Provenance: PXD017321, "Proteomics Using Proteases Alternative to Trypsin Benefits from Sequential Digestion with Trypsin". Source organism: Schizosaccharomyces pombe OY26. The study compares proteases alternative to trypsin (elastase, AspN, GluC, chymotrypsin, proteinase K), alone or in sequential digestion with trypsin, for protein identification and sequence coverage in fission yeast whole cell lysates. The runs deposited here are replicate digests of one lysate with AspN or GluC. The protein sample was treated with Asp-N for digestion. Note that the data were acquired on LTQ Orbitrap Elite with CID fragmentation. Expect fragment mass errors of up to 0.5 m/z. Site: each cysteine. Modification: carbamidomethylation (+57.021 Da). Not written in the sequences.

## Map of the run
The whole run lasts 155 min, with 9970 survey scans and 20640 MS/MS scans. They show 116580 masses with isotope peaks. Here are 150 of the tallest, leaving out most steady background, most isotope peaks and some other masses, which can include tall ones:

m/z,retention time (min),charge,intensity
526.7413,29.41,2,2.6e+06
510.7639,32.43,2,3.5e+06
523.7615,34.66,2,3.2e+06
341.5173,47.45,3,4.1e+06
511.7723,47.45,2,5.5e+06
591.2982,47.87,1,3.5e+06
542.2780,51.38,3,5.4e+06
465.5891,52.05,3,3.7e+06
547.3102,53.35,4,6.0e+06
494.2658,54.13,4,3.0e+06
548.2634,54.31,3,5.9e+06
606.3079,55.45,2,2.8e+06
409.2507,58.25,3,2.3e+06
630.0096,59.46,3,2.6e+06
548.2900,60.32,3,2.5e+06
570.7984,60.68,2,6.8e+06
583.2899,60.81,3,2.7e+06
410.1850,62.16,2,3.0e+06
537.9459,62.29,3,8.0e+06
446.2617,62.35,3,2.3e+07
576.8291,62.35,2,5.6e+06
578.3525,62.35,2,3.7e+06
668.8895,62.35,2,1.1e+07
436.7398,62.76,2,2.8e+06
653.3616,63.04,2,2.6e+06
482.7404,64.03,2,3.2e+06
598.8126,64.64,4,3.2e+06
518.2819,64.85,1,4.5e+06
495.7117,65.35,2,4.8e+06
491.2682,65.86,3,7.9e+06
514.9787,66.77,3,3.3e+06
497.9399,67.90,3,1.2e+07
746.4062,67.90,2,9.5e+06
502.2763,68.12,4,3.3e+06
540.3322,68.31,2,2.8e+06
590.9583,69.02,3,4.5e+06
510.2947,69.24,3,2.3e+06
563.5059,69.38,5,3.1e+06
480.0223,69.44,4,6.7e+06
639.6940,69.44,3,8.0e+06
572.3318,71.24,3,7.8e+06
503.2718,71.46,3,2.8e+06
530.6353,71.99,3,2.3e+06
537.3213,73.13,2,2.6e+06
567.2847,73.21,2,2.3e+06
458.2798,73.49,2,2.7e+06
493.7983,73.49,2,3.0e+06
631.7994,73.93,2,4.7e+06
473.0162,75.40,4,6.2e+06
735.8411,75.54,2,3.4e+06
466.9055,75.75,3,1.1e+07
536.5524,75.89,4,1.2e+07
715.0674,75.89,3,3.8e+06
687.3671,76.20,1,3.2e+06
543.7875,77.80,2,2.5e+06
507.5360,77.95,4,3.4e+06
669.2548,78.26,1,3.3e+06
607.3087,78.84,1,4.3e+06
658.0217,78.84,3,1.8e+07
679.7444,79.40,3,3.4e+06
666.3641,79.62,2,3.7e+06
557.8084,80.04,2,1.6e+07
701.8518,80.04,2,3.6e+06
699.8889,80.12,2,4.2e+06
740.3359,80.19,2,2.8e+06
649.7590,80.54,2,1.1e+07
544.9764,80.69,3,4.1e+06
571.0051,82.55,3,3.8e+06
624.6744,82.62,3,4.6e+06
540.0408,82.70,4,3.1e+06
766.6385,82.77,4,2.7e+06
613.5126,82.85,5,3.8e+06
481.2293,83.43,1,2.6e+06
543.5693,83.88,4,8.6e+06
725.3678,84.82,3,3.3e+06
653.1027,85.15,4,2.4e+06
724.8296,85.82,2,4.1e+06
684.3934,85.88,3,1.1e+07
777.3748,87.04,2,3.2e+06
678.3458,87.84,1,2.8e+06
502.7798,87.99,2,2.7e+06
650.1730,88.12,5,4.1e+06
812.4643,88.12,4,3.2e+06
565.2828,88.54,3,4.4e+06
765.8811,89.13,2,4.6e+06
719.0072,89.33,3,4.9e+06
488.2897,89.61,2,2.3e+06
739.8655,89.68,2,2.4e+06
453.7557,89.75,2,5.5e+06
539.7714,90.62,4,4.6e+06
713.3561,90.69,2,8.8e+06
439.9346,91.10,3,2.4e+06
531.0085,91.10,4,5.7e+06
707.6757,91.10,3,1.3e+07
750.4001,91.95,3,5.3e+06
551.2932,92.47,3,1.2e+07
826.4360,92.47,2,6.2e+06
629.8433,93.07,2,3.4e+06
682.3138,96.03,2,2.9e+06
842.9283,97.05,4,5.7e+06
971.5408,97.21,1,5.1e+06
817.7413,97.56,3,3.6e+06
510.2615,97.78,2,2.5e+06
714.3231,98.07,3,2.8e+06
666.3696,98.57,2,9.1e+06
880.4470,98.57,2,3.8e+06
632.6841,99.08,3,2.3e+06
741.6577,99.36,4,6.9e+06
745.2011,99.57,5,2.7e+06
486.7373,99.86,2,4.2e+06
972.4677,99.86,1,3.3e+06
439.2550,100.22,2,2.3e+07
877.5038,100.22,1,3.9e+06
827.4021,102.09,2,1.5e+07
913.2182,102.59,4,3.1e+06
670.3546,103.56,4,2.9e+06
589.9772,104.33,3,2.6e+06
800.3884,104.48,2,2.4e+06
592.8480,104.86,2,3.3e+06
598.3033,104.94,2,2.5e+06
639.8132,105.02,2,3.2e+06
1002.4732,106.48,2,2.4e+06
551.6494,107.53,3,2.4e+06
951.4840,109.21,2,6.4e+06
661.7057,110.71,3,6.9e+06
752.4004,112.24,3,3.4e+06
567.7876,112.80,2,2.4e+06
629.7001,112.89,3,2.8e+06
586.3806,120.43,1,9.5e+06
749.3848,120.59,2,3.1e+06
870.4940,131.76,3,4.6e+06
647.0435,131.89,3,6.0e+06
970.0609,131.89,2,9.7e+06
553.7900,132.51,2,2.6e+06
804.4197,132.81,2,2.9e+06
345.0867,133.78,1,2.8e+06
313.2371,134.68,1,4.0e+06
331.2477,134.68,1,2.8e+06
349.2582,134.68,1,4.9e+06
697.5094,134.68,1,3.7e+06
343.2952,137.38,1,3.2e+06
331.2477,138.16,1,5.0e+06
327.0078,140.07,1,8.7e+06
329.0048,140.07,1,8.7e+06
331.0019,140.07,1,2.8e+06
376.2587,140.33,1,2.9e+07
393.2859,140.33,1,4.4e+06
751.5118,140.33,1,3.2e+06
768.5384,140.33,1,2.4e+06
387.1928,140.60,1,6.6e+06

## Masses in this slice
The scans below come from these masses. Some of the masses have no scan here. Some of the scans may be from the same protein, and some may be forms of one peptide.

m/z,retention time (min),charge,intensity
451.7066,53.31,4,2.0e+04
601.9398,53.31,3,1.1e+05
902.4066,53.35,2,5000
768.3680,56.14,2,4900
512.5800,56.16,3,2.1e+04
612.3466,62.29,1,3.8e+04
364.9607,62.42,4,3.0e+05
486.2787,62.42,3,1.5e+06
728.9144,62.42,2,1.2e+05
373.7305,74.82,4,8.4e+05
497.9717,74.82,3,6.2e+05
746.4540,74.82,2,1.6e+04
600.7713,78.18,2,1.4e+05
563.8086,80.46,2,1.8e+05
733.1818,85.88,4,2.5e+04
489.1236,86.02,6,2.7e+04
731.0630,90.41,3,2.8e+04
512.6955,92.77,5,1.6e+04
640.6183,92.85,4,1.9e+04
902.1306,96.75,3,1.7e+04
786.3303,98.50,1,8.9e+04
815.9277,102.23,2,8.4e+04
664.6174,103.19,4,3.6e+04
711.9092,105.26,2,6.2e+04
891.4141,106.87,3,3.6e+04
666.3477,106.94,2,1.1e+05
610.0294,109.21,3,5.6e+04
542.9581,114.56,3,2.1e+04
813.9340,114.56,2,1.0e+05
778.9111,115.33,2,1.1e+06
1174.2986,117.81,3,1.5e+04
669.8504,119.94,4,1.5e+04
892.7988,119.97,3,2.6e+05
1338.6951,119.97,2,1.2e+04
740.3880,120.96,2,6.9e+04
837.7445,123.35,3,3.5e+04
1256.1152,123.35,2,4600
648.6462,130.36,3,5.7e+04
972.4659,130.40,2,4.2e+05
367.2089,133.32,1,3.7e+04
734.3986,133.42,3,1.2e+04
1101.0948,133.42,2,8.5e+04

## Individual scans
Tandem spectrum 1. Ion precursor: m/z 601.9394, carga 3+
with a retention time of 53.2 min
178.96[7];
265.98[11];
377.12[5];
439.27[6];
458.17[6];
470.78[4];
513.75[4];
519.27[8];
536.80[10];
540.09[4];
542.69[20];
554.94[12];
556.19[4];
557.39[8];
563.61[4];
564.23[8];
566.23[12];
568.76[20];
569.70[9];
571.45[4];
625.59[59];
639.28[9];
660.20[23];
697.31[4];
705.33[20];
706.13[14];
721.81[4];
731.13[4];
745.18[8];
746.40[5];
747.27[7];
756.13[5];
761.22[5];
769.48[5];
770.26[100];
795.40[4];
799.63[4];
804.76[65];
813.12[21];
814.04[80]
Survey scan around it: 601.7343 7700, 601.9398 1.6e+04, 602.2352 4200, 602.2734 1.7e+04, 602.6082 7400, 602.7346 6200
Top hit: DRRQAHLCVLCESC (firm, 99%)
From: Small ribosomal subunit protein eS12A (rps1201, O14062) (or a close relative)
Interpreted peaks:
178.96,y1
265.98,y2
554.94,y4
556.19,b4
439.27,b7^2
519.27,b8^2
568.76,b9^2
625.59,b10^2
705.33,b11^2
770.26,b12^2
813.12,b13^2
542.69,b13^3
377.12,y3-H2O
747.27,b6-NH3
804.76,b13-H2O^2 or b13-NH3^2

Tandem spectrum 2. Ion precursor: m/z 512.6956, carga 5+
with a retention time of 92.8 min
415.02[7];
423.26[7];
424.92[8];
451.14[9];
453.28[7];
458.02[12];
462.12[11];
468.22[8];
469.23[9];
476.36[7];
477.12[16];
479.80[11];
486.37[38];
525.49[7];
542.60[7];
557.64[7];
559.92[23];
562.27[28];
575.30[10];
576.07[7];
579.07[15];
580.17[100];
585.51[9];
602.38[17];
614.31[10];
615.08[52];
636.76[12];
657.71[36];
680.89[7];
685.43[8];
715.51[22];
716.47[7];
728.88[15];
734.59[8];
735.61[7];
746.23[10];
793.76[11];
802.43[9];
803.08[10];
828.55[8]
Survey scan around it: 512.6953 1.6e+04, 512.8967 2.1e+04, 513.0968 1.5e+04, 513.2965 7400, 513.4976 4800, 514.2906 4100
Top hit: DKAFKESAARAIDSLKIINELVK (firm, 99%)
From: Putative glutathione S-transferase C460.02c (SPBC460.02c, B5BP46)
Interpreted peaks:
602.38,y5
715.51,y6
828.55,y7
415.02,y7^2
486.37,y13^3
657.71,y18^3
462.12,b4
746.23,b14^2
802.43,b15^2
716.47,y6 13C

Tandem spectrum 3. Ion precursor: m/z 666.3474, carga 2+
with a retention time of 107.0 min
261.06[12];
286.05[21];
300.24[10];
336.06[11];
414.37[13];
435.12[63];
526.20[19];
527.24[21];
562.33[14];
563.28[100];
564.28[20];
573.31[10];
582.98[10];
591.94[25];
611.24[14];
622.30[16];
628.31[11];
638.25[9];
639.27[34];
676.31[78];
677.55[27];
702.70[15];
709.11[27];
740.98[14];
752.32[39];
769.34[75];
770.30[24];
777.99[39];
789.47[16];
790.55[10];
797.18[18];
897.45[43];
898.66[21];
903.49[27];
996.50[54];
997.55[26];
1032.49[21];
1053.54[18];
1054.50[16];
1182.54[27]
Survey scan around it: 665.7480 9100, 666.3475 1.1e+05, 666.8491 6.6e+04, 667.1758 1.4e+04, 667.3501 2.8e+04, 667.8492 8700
Top hit: DAIENILKVGEM (firm, 99%)
From: Importin subunit alpha-2 (imp1, O94374)
Interpreted peaks:
336.06,y3
435.12,y4
563.28,y5
676.31,y6
789.47,y7
903.49,y8
1032.49,y9
573.31,y10^2
300.24,b3
769.34,b7
897.45,b8
996.50,b9
1053.54,b10
527.24,b10^2
1182.54,b11
591.94,b11^2
261.06,y2-H2O
526.20,b5-NH3
638.25,b6-H2O
639.27,b6-NH3
752.32,b7-NH3
628.31,a6
564.28,y5 13C
770.30,b7 13C
790.55,y7 13C
997.55,b9 13C

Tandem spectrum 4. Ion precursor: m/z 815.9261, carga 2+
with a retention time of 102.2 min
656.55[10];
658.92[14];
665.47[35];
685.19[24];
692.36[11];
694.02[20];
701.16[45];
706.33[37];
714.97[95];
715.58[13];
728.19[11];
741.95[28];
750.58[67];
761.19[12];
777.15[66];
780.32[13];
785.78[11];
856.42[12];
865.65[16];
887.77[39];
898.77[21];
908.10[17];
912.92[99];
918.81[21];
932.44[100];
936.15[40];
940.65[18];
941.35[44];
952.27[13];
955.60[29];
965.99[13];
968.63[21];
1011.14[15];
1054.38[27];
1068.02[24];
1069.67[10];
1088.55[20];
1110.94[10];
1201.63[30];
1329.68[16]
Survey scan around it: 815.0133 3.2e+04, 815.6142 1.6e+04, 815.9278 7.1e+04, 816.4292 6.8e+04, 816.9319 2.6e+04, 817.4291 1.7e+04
Top hit: DMLNGSDNKIIQVAL (firm, 99%)
From: Importin subunit alpha-2 (imp1, O94374)
Interpreted peaks:
656.55,y6
898.77,y8
1088.55,b10
1201.63,b11
1329.68,b12
665.47,b12^2
714.97,b13^2
750.58,b14^2

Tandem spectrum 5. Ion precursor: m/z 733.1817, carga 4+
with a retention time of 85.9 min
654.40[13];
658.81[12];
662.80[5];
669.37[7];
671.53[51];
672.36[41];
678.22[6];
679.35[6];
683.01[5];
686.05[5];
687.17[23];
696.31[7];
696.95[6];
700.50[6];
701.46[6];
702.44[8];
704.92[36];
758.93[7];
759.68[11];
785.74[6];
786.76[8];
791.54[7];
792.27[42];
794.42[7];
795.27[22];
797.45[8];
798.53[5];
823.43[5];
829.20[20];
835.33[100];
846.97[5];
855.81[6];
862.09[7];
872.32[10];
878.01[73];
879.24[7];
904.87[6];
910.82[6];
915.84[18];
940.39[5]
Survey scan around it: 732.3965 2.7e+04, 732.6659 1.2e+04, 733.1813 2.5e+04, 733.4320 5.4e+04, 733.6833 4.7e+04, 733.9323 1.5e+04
Top hit: DALKEVLKRALVHDGLARGIREASKAL (good, 90%)
From: Small ribosomal subunit protein eS12A (rps1201, O14062)
Interpreted peaks:
671.53,y13^2
797.45,y15^2
795.27,b14^2
915.84,b17^2

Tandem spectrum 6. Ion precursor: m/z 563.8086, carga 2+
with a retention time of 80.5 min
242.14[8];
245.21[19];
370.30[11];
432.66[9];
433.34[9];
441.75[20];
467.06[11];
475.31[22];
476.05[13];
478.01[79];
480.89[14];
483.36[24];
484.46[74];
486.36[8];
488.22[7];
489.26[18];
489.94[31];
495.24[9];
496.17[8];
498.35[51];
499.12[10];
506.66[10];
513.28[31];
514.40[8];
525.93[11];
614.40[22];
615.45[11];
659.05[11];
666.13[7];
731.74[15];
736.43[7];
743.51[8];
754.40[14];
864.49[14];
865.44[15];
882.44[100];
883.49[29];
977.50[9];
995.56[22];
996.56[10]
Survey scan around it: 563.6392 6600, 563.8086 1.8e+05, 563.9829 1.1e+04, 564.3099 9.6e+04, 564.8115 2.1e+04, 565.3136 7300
Top hit: DGPNEKIGAIL (firm, 99%)
From: Importin subunit alpha-2 (imp1, O94374)
Interpreted peaks:
245.21,y2
486.36,y5
614.40,y6
743.51,y7
478.01,y9^2
513.28,b5
754.40,b7
882.44,b9
441.75,b9^2
995.56,b10
498.35,b10^2
495.24,b5-H2O
736.43,b7-H2O
864.49,b9-H2O
865.44,b9-NH3
977.50,b10-H2O
242.14,a3
514.40,b5 13C
615.45,y6 13C
883.49,b9 13C
996.56,b10 13C

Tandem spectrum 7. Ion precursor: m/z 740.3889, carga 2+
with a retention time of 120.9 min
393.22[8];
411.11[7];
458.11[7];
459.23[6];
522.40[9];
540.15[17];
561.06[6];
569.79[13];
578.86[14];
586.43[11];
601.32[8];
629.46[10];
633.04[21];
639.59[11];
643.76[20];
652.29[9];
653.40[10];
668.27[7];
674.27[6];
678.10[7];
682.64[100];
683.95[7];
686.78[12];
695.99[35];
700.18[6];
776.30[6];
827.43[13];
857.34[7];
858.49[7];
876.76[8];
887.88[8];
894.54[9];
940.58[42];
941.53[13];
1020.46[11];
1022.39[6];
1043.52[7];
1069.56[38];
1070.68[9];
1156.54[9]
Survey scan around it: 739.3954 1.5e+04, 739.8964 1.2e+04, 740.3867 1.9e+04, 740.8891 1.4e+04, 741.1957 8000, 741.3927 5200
Top hit: DSAALQKLLESFSA (firm, 99%)
From: Small ribosomal subunit protein eS12A (rps1201, O14062)
Interpreted peaks:
411.11,y4
540.15,y5
653.40,y6
894.54,y8
1022.39,y9
639.59,y12^2
682.64,y13^2
458.11,b5
586.43,b6
827.43,b8
940.58,b9
1069.56,b10
1156.54,b11
578.86,b11^2
695.99,b13^2
393.22,y4-H2O
941.53,b9 13C
1070.68,b10 13C

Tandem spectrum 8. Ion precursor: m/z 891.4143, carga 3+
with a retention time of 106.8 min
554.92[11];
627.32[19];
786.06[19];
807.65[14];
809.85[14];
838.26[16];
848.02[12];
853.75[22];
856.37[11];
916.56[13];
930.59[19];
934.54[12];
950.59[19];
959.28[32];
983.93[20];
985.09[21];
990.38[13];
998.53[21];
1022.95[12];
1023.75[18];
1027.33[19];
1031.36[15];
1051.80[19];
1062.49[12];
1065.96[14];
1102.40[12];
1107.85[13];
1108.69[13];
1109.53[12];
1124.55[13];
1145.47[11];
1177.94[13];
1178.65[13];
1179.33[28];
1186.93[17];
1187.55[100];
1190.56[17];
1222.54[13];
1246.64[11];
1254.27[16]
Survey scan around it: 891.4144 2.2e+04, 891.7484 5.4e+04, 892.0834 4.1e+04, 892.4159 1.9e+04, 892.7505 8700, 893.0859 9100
Top hit: DLAPETENGAFTFGNGPQAQGEFKF (good, 90%)
From: Importin subunit alpha-2 (imp1, O94374)
Interpreted peaks:
1108.69,y10
554.92,y10^2
838.26,y15^2
959.28,y18^2
998.53,b10
1145.47,b11
1246.64,b12
1254.27,b24^2
627.32,y5 or b6
1023.75,y19^2 or b20^2
1222.54,y11 or y23^2

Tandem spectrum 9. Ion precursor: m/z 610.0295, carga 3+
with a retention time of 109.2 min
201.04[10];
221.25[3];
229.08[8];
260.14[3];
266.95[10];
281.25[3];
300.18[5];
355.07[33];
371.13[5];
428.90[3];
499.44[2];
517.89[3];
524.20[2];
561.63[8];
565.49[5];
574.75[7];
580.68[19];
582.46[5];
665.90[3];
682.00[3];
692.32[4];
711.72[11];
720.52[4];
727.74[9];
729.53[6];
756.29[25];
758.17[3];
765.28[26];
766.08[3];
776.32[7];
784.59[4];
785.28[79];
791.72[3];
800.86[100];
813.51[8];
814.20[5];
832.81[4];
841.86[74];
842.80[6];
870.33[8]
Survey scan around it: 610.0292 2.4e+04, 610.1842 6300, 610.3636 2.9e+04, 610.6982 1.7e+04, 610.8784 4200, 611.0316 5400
Top hit: DLAAKFPLQKLPVFIGA (firm, 99%)
From: Putative glutathione S-transferase C460.02c (SPBC460.02c, B5BP46) (or a close relative)
Interpreted peaks:
260.14,y3
729.53,y13^2
765.28,y14^2
800.86,y15^2
229.08,b2
300.18,b3
371.13,b4
499.44,b5
428.90,b8^2
711.72,b13^2
785.28,b14^2
841.86,b15^2
870.33,b16^2
580.68,b16^3
201.04,a2

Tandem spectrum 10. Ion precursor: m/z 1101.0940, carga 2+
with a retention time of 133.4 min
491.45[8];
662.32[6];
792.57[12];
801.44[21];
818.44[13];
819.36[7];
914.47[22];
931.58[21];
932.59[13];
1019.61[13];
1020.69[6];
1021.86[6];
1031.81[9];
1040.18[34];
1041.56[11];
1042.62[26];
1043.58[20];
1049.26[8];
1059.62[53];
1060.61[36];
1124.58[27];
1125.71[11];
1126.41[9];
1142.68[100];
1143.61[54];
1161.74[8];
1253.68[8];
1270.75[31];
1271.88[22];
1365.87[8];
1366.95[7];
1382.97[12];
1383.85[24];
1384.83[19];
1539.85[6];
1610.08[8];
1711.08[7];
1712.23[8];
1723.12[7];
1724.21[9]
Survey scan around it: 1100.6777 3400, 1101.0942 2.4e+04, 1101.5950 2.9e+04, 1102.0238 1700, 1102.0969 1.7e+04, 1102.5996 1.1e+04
Top hit: DYVLGNGVLQPLLNILQSSAS (good, 90%)
From: Importin subunit alpha-2 (imp1, O94374)
Interpreted peaks:
932.59,y9
1142.68,y11
1270.75,y12
1383.85,y13
1539.85,y15
1711.08,y17
491.45,b4
662.32,b6
818.44,b8
931.58,b9
1059.62,b10
1382.97,b13
1610.08,b15
1723.12,b16
1253.68,y12-NH3
1041.56,b10-H2O
1042.62,b10-NH3
801.44,b8-NH3 or y8-H2O
914.47,b9-NH3 or y9-H2O
1043.58,b10-NH3 13C
1060.61,b10 13C
1143.61,y11 13C
1271.88,y12 13C
1384.83,y13 13C
1712.23,y17 13C

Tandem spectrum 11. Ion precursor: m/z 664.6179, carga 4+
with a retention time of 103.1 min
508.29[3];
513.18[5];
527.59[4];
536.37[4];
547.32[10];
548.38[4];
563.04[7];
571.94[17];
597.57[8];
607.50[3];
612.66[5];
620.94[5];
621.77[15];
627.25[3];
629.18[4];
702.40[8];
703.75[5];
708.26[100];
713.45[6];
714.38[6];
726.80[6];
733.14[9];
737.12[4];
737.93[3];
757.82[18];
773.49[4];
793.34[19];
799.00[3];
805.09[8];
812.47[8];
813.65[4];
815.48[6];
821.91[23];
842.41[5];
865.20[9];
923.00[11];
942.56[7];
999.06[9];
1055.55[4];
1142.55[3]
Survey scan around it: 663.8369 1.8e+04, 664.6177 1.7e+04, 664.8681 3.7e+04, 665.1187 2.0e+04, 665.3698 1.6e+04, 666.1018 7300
Top hit: DQTRIVVDSGAVPRFIQLLSSPEK (good, 90%)
From: Importin subunit alpha-2 (imp1, O94374)
Interpreted peaks:
547.32,y5
773.49,y7
708.26,y12^2
757.82,y13^2
793.34,y14^2
865.20,y16^2
923.00,y17^2
713.45,b6
536.37,b10^2
1142.55,b11
571.94,b11^2
621.77,b12^2
733.14,b20^3
821.91,y15^2 or b15^2
548.38,y5 13C

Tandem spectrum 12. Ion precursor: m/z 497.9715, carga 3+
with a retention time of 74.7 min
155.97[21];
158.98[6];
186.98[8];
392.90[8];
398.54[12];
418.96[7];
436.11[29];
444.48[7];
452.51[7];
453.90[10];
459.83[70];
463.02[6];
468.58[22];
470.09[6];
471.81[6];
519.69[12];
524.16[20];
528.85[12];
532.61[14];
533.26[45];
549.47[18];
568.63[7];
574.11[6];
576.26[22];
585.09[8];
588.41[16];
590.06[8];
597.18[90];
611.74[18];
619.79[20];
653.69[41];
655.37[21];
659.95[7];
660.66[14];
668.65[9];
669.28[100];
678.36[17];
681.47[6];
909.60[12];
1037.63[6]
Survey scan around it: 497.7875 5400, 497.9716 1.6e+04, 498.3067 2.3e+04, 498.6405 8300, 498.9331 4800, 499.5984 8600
Top hit: DALKEVLKRALVH (firm, 99%)
From: Small ribosomal subunit protein eS12A (rps1201, O14062)
Interpreted peaks:
155.97,y1
418.96,y7^2
468.58,y8^2
533.26,y9^2
597.18,y10^2
398.54,y10^3
653.69,y11^2
436.11,y11^3
459.83,y12^3
186.98,b2
619.79,b11^2
669.28,b12^2
659.95,b12-H2O^2
158.98,a2

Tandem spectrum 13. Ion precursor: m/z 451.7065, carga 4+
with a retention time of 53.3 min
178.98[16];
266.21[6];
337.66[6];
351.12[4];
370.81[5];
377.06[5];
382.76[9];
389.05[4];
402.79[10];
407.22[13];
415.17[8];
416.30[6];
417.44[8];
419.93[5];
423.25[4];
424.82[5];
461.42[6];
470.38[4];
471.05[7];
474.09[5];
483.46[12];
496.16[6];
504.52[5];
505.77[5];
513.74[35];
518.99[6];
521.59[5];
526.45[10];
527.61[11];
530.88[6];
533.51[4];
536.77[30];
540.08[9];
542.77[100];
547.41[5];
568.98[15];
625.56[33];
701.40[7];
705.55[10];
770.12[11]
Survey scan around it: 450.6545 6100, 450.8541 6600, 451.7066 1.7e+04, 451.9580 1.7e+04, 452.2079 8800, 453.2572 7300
The same neutral mass as scan 1, at another charge and at about the same time. Shared peaks include scan 1's b9^2, b10^2, b11^2, b12^2, b13^3, y1 and y2.
Top hit: DRRQAHLCVLCESC (firm, 99%)
From: Small ribosomal subunit protein eS12A (rps1201, O14062) (or a close relative)
Interpreted peaks:
178.98,y1
266.21,y2
382.76,b6^2
568.98,b9^2
625.56,b10^2
417.44,b10^3
705.55,b11^2
770.12,b12^2
513.74,b12^3
542.77,b13^3
377.06,y3-H2O

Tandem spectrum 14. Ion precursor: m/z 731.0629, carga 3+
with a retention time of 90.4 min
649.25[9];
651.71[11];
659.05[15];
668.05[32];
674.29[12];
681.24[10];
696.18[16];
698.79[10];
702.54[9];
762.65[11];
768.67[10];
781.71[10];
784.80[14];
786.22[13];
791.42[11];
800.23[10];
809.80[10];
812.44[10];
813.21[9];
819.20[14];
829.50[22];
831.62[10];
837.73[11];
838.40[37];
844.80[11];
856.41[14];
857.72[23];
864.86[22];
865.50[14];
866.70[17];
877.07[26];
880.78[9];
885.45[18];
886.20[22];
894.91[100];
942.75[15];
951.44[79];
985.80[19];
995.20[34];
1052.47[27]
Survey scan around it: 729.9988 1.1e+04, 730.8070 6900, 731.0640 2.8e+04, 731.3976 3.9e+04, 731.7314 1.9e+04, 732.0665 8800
Top hit: unidentified

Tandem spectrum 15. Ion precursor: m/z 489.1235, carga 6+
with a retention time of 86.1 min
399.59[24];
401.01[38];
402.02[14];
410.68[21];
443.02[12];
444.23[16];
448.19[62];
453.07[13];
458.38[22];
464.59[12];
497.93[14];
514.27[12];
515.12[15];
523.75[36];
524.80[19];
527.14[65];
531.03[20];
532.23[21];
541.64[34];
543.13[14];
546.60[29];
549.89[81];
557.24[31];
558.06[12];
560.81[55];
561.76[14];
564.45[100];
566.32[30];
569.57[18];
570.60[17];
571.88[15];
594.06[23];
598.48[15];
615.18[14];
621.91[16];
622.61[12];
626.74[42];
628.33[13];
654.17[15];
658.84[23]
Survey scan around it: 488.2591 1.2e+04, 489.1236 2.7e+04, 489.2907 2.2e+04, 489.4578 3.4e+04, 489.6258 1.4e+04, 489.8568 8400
Top hit: DALKEVLKRALVHDGLARGIREASKAL (tentative, 60%)
From: Small ribosomal subunit protein eS12A (rps1201, O14062), if the peptide is right
Interpreted peaks:
448.19,y13^3
557.24,b5
558.06,b5 13C

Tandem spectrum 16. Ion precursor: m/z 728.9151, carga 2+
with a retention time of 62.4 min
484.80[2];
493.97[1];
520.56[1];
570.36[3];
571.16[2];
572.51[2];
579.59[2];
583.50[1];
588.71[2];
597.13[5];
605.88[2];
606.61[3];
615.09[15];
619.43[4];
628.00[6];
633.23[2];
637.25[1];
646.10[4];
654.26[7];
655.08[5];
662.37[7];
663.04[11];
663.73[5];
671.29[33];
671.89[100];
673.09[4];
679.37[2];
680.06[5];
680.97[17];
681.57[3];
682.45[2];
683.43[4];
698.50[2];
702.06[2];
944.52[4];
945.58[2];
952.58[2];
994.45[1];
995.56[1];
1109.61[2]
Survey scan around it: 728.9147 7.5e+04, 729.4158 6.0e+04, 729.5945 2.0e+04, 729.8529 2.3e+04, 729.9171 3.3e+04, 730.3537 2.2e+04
Top hit: DGLARGIREASKAL (firm, 99%)
From: Small ribosomal subunit protein eS12A (rps1201, O14062) (or a close relative)
Interpreted peaks:
944.52,y9
671.89,y13^2
570.36,b6
683.43,b7
945.58,y9 13C

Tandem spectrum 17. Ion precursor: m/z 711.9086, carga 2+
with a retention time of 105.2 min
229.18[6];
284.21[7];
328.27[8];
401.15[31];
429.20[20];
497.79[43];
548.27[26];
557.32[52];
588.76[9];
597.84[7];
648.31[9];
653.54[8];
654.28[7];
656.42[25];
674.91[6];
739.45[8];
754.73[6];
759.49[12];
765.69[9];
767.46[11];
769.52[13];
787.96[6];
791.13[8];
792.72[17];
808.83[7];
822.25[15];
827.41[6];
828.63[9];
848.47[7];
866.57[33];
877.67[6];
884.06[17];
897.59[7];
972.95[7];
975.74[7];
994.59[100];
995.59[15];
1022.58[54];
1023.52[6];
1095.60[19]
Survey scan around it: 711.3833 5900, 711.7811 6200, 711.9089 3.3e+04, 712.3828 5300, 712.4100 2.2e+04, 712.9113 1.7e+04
Top hit: DIVTPQIVRPWV (firm, 99%)
From: Putative glutathione S-transferase C460.02c (SPBC460.02c, B5BP46)
Interpreted peaks:
401.15,y3
557.32,y4
656.42,y5
769.52,y6
897.59,y7
994.59,y8
497.79,y8^2
1095.60,y9
548.27,y9^2
597.84,y10^2
229.18,b2
328.27,b3
429.20,b4
654.28,b6
767.46,b7
866.57,b8
1022.58,b9
653.54,b11^2
848.47,b8-H2O
739.45,a7
995.59,y8 13C
1023.52,b9 13C

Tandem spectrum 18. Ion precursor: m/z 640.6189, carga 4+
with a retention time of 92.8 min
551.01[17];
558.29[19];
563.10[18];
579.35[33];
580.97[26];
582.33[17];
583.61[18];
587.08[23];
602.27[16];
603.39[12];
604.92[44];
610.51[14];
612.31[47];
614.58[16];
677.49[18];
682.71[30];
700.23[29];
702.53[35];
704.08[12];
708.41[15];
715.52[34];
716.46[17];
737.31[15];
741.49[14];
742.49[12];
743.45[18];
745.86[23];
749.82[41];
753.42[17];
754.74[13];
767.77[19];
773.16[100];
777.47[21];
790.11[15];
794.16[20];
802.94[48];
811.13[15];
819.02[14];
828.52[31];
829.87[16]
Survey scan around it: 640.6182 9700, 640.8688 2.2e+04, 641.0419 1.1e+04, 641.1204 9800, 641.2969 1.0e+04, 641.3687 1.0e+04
Same neutral mass as scan 2, in a different charge state and at about the same time. Recurring here: that scan's b14^2, y5, y6 and y7.
Top hit: DKAFKESAARAIDSLKIINELVK (good, 90%)
From: Putative glutathione S-transferase C460.02c (SPBC460.02c, B5BP46)
Interpreted peaks:
602.27,y5
715.52,y6
828.52,y7
773.16,y21^3
702.53,b13^2
745.86,b14^2
716.46,y6 13C

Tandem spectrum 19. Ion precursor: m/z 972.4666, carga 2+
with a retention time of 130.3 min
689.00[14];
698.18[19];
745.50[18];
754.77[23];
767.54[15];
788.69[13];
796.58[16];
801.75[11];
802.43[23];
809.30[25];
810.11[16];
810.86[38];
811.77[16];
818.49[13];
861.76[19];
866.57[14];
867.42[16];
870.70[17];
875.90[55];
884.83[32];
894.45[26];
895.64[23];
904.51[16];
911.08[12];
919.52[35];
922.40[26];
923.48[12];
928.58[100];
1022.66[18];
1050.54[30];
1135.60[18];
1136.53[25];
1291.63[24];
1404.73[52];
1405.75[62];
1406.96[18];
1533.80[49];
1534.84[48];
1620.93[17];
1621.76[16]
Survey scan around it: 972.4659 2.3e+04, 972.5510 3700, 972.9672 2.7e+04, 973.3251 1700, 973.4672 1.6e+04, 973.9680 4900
Relative to scan 7, the neutral mass is about 464.16 Da heavier. The peaks in common include scan 7's y8 and y9. Shifted by that mass: that scan's b5 to 922.40 (b9 here), b6 to 1050.54 (b10 here), b8 to 1291.63 (b12 here), b9 to 1404.73 (b13 here), b10 to 1533.80 (b14 here).
Top hit: DYGEDSAALQKLLESFSA (good, 90%)
From: Small ribosomal subunit protein eS12A (rps1201, O14062)
Interpreted peaks:
894.45,y8
1022.66,y9
1135.60,y10
809.30,b8
922.40,b9
1050.54,b10
1291.63,b12
1404.73,b13
1533.80,b14
767.54,b14^2
1620.93,b15
810.86,b15^2
810.11,b8 13C
923.48,b9 13C
1534.84,b14 13C
1621.76,b15 13C

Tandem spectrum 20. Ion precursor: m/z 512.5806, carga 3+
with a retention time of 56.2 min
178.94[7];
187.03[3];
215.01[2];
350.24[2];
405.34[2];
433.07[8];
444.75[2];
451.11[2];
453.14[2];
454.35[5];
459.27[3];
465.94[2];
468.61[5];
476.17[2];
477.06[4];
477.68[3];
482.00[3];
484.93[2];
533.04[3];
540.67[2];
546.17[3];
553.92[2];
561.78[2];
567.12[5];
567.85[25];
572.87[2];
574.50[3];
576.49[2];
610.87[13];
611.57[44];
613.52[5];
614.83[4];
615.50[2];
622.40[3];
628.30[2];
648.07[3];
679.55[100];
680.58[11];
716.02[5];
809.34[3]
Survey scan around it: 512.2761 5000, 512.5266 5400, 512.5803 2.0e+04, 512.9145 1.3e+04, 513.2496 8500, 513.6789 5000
Top hit: DRVQEVPHEGPIC (firm, 99%)
From: Minor serine/threonine-protein phosphatase PP2A-1 catalytic subunit (ppa1, P23635)
Interpreted peaks:
178.94,y1
809.34,y7
405.34,y7^2
628.30,b5
679.55,b12^2

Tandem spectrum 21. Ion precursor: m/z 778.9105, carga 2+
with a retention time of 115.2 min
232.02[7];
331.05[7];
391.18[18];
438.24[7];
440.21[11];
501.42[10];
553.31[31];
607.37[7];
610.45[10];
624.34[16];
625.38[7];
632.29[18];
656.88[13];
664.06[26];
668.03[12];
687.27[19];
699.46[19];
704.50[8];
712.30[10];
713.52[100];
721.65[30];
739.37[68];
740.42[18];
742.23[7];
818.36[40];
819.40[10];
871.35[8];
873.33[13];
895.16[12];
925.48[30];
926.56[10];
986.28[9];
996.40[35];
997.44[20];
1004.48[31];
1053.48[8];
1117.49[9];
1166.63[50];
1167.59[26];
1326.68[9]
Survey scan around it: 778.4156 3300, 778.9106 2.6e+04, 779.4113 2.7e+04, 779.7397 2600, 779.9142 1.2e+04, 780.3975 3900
Top hit: DPKVLGEWAGLCVL (firm, 99%)
From: Small ribosomal subunit protein eS12A (rps1201, O14062)
Interpreted peaks:
391.18,y3
632.29,y6
818.36,y7
1004.48,y9
1117.49,y10
721.65,y13^2
440.21,b4
553.31,b5
610.45,b6
739.37,b7
925.48,b8
996.40,b9
1053.48,b10
1166.63,b11
713.52,b13^2
664.06,b12^2 or y12-H2O^2
1326.68,b12 or y12-H2O
740.42,b7 13C
819.40,y7 13C
926.56,b8 13C
997.44,b9 13C
1167.59,b11 13C

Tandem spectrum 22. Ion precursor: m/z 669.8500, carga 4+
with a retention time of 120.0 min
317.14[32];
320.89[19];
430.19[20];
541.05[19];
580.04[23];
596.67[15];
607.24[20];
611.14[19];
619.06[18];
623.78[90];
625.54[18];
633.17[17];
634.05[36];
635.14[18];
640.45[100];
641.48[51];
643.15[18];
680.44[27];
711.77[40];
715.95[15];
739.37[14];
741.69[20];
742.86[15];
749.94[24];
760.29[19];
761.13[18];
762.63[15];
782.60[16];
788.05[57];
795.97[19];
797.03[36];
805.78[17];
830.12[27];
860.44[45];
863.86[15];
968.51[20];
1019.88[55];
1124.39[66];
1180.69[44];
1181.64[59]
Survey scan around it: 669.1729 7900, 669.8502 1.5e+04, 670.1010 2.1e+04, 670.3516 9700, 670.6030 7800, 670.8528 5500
Top hit: DQEAYVKLVEALCAESETPLIKVA (good, 90%)
From: Small ribosomal subunit protein eS12A (rps1201, O14062)
Interpreted peaks:
317.14,y3
430.19,y4
640.45,y6
320.89,y6^2
741.69,y7
715.95,y13^2
607.24,b5
623.78,b11^2
680.44,b12^2
760.29,b13^2
795.97,b14^2
860.44,b15^2
968.51,b17^2
1124.39,b20^2
1180.69,b21^2
641.48,y6 13C

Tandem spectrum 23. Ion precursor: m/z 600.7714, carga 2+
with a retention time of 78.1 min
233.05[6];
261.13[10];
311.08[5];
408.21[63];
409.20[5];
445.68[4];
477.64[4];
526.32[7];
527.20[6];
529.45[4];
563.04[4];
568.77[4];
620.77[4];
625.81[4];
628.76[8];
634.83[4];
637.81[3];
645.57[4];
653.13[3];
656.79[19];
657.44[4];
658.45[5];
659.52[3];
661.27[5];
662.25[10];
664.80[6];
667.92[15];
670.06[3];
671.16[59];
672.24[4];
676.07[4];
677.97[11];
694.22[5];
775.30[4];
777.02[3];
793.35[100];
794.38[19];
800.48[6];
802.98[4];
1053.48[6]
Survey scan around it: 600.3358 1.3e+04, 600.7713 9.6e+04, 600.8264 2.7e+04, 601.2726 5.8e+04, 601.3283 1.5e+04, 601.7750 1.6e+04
Top hit: DMFRGSVPYE (firm, 99%)
From: Putative glutathione S-transferase C460.02c (SPBC460.02c, B5BP46)
Interpreted peaks:
311.08,y2
408.21,y3
694.22,b6
793.35,b7
1053.48,b9
775.30,b7-H2O
409.20,y3 13C
794.38,b7 13C

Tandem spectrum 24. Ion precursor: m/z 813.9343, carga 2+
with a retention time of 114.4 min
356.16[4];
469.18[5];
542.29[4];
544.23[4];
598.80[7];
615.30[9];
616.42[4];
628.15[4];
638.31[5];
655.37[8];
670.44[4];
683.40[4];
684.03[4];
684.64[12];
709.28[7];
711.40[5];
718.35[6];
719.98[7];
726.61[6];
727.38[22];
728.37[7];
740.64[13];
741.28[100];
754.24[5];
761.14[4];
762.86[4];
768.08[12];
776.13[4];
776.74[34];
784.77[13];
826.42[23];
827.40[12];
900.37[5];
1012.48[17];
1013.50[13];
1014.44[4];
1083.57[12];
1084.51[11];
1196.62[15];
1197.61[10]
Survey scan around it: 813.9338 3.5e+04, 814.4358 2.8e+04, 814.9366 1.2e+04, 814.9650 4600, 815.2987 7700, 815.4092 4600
Top hit: DVREQVVWALGNIAG (firm, 99%)
From: Importin subunit alpha-2 (imp1, O94374)
Interpreted peaks:
544.23,y6
615.30,y7
900.37,y9
628.15,b5
727.38,b6
826.42,b7
1012.48,b8
1083.57,b9
542.29,b9^2
1196.62,b10
598.80,b10^2
741.28,b13^2
776.74,b14^2
356.16,y4-H2O
709.28,b6-H2O
616.42,y7 13C
728.37,b6 13C
827.40,b7 13C
1013.50,b8 13C
1197.61,b10 13C

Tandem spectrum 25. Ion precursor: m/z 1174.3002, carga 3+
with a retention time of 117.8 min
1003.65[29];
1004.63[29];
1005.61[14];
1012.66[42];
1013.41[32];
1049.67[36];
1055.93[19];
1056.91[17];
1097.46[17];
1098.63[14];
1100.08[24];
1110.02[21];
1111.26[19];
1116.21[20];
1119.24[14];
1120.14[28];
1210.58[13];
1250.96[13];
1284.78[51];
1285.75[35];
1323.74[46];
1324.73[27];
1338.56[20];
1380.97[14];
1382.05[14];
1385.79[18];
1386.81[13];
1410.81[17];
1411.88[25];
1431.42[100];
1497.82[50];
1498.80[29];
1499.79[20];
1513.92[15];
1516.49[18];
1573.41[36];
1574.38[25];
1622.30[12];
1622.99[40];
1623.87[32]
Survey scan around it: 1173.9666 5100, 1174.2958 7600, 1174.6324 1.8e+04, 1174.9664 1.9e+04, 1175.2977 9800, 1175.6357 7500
Top hit: DVGCAPRLVELLSSPSVNIQTPALRSVGNIVTGT (good, 90%)
From: Importin subunit alpha-2 (imp1, O94374)
Interpreted peaks:
1003.65,y10
1284.78,y13
1385.79,y14
1513.92,y15
1012.66,y20^2
1100.08,y22^2
1210.58,b11
1323.74,b12
1410.81,b13
1497.82,b14
1004.63,b19^2
1119.24,b21^2
1516.49,b29^2
1622.30,b31^2
1285.75,y13 13C
1324.73,b12 13C
1386.81,y14 13C
1498.80,b14 13C

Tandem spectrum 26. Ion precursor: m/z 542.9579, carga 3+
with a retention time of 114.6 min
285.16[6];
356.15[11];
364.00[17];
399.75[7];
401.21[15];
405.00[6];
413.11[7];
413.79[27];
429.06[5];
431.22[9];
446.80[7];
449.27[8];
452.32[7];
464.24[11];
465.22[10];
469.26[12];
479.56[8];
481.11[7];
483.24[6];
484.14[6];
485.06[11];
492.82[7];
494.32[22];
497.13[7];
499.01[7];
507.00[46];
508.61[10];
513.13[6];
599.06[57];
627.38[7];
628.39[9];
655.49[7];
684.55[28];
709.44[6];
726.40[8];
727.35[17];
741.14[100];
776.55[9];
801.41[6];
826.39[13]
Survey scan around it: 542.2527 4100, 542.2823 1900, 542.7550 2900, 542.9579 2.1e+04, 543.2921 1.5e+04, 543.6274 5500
The same neutral mass as scan 24, at another charge and at about the same time. Shared peaks include scan 24's b5, b6, b7, b10^2, b13^2 and b14^2.
Top hit: DVREQVVWALGNIAG (firm, 99%)
From: Importin subunit alpha-2 (imp1, O94374)
Interpreted peaks:
431.22,y5
801.41,y8
628.39,b5
727.35,b6
826.39,b7
413.79,b7^2
507.00,b8^2
599.06,b10^2
627.38,b11^2
684.55,b12^2
741.14,b13^2
776.55,b14^2
356.15,y4-H2O
483.24,b4-NH3
709.44,b6-H2O

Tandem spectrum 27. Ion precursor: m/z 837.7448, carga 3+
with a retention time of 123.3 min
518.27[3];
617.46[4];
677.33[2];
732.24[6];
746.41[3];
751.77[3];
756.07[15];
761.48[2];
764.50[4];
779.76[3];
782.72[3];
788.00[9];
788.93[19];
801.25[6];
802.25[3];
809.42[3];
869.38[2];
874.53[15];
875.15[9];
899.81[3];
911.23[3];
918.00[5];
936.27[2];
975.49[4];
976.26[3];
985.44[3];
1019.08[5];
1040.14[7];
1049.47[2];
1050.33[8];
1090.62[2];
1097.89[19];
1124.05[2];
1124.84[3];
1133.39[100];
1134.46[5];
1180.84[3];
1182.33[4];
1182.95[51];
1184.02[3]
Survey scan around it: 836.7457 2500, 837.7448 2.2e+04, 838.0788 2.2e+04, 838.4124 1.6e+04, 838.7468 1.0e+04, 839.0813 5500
Top hit: DIYLKAYSIIEKYFSDEDAVE (firm, 99%)
From: Importin subunit alpha-2 (imp1, O94374)
Interpreted peaks:
677.33,y6
911.23,y8
1180.84,b10
874.53,b14^2
918.00,b15^2
975.49,b16^2
1040.14,b17^2
1097.89,b18^2
1133.39,b19^2
1182.95,b20^2
788.93,b20^3
756.07,b19^3 or y19-H2O^3

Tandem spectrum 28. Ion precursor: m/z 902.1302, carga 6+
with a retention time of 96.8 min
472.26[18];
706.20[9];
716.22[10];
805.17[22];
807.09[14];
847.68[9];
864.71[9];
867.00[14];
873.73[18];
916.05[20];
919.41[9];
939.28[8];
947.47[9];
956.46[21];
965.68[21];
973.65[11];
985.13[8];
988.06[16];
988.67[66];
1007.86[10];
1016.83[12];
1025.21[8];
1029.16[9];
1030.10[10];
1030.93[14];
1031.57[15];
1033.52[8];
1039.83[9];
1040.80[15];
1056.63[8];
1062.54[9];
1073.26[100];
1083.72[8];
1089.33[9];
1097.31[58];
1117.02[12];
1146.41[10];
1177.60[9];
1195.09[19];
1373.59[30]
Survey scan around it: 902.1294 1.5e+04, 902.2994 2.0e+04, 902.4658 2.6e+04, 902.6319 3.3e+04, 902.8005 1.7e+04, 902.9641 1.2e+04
Top hit: unidentified

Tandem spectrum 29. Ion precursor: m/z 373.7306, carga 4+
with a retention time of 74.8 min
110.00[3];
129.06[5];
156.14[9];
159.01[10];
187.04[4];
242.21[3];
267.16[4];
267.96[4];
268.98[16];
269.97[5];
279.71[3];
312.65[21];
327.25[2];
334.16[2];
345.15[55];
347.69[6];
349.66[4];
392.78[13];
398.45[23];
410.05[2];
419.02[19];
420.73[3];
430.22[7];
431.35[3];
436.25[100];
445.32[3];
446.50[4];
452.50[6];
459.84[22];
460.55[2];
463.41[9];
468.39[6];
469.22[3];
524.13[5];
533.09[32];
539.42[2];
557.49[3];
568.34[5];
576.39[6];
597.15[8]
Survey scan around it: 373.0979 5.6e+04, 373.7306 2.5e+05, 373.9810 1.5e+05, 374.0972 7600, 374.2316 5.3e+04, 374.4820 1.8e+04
Same neutral mass as scan 12, in a different charge state and at about the same time. Shared peaks include that scan's b2, y1, y7^2, y8^2, y9^2, y10^2, y10^3 and y11^3.
Top hit: DALKEVLKRALVH (firm, 99%)
From: Small ribosomal subunit protein eS12A (rps1201, O14062)
Interpreted peaks:
156.14,y1
419.02,y7^2
468.39,y8^2
312.65,y8^3
533.09,y9^2
597.15,y10^2
398.45,y10^3
436.25,y11^3
187.04,b2
557.49,b5
159.01,a2
459.84,y12^3 or y8-NH3^2
110.00,immonium H

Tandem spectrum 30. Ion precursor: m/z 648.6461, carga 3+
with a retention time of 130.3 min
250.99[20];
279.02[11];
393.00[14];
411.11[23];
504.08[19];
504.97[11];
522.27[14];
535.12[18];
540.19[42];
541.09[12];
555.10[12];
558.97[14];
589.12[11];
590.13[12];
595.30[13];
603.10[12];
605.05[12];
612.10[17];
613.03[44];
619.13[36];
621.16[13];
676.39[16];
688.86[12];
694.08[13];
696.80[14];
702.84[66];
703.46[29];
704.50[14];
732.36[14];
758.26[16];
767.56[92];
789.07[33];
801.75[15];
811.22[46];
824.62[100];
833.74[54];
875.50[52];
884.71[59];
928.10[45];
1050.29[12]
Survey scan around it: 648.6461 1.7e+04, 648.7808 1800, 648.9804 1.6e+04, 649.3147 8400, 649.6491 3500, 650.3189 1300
Same neutral mass as scan 19, in a different charge state and at about the same time. Shared peaks include scan 19's b10, b14^2 and b15^2.
Top hit: DYGEDSAALQKLLESFSA (good, 90%)
From: Small ribosomal subunit protein eS12A (rps1201, O14062)
Interpreted peaks:
411.11,y4
540.19,y5
833.74,y16^2
279.02,b2
1050.29,b10
590.13,b11^2
702.84,b13^2
767.56,b14^2
811.22,b15^2
884.71,b16^2
928.10,b17^2
522.27,y5-H2O
694.08,b13-H2O^2
875.50,b16-H2O^2
250.99,a2
541.09,y5 13C

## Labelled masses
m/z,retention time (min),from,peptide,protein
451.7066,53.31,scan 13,DRRQAHLCVLCESC,rps1201 (or a close relative)
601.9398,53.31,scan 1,DRRQAHLCVLCESC,rps1201 (or a close relative)
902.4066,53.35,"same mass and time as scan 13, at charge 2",DRRQAHLCVLCESC,rps1201 (or a close relative)
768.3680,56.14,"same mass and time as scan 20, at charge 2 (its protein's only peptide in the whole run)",DRVQEVPHEGPIC,ppa1 (rests on one peptide)
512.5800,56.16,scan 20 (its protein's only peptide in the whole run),DRVQEVPHEGPIC,ppa1 (rests on one peptide)
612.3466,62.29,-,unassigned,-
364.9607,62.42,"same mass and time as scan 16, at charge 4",DGLARGIREASKAL,rps1201 (or a close relative)
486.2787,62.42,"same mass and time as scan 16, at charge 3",DGLARGIREASKAL,rps1201 (or a close relative)
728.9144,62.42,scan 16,DGLARGIREASKAL,rps1201 (or a close relative)
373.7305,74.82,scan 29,DALKEVLKRALVH,rps1201
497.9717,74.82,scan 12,DALKEVLKRALVH,rps1201
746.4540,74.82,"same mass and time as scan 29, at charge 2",DALKEVLKRALVH,rps1201
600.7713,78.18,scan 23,DMFRGSVPYE,SPBC460.02c
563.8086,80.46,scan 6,DGPNEKIGAIL,imp1
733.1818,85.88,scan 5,DALKEVLKRALVHDGLARGIREASKAL,rps1201
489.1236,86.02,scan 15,DALKEVLKRALVHDGLARGIREASKAL (uncertain),"rps1201, if the peptide is right"
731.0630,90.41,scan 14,unassigned,-
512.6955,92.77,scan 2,DKAFKESAARAIDSLKIINELVK,SPBC460.02c
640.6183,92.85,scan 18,DKAFKESAARAIDSLKIINELVK,SPBC460.02c
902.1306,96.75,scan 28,unassigned,-
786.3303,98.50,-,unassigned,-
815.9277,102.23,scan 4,DMLNGSDNKIIQVAL,imp1
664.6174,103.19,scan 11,DQTRIVVDSGAVPRFIQLLSSPEK,imp1
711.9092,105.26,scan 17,DIVTPQIVRPWV,SPBC460.02c
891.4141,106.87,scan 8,DLAPETENGAFTFGNGPQAQGEFKF,imp1
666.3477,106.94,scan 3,DAIENILKVGEM,imp1
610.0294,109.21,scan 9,DLAAKFPLQKLPVFIGA,SPBC460.02c (or a close relative)
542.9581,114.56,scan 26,DVREQVVWALGNIAG,imp1
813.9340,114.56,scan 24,DVREQVVWALGNIAG,imp1
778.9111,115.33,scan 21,DPKVLGEWAGLCVL,rps1201
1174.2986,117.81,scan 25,DVGCAPRLVELLSSPSVNIQTPALRSVGNIVTGT,imp1
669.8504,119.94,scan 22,DQEAYVKLVEALCAESETPLIKVA,rps1201
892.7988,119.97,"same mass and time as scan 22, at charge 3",DQEAYVKLVEALCAESETPLIKVA,rps1201
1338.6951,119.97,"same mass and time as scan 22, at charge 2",DQEAYVKLVEALCAESETPLIKVA,rps1201
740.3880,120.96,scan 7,DSAALQKLLESFSA,rps1201
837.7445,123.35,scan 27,DIYLKAYSIIEKYFSDEDAVE,imp1
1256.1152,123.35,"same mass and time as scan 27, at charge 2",DIYLKAYSIIEKYFSDEDAVE,imp1
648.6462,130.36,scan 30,DYGEDSAALQKLLESFSA,rps1201
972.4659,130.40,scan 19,DYGEDSAALQKLLESFSA,rps1201
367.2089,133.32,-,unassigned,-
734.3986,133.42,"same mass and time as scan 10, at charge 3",DYVLGNGVLQPLLNILQSSAS,imp1
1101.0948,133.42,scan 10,DYVLGNGVLQPLLNILQSSAS,imp1

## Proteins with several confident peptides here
- Scans 1, 5, 7, 12, 13, 16, 19, 21, 22, 29 and 30: 8 peptides of Small ribosomal subunit protein eS12A (rps1201, O14062). These scans cover residues 31-109 and 128-145 of its 145 residues. 2 of the peptides could also come from a close relative. Scan 15 may belong here too.
- Scans 2, 9, 17, 18 and 23: 4 peptides of Putative glutathione S-transferase C460.02c (SPBC460.02c, B5BP46). These scans cover residues 42-58 and 106-150 of its 220 residues. 1 of the peptides could also come from a close relative.
- Scans 3, 4, 6, 8, 10, 11, 24, 25, 26 and 27: 9 peptides of Importin subunit alpha-2 (imp1, O94374). These scans cover residues 153-191, 198-218, 277-321, 426-452 and 487-532 of its 539 residues.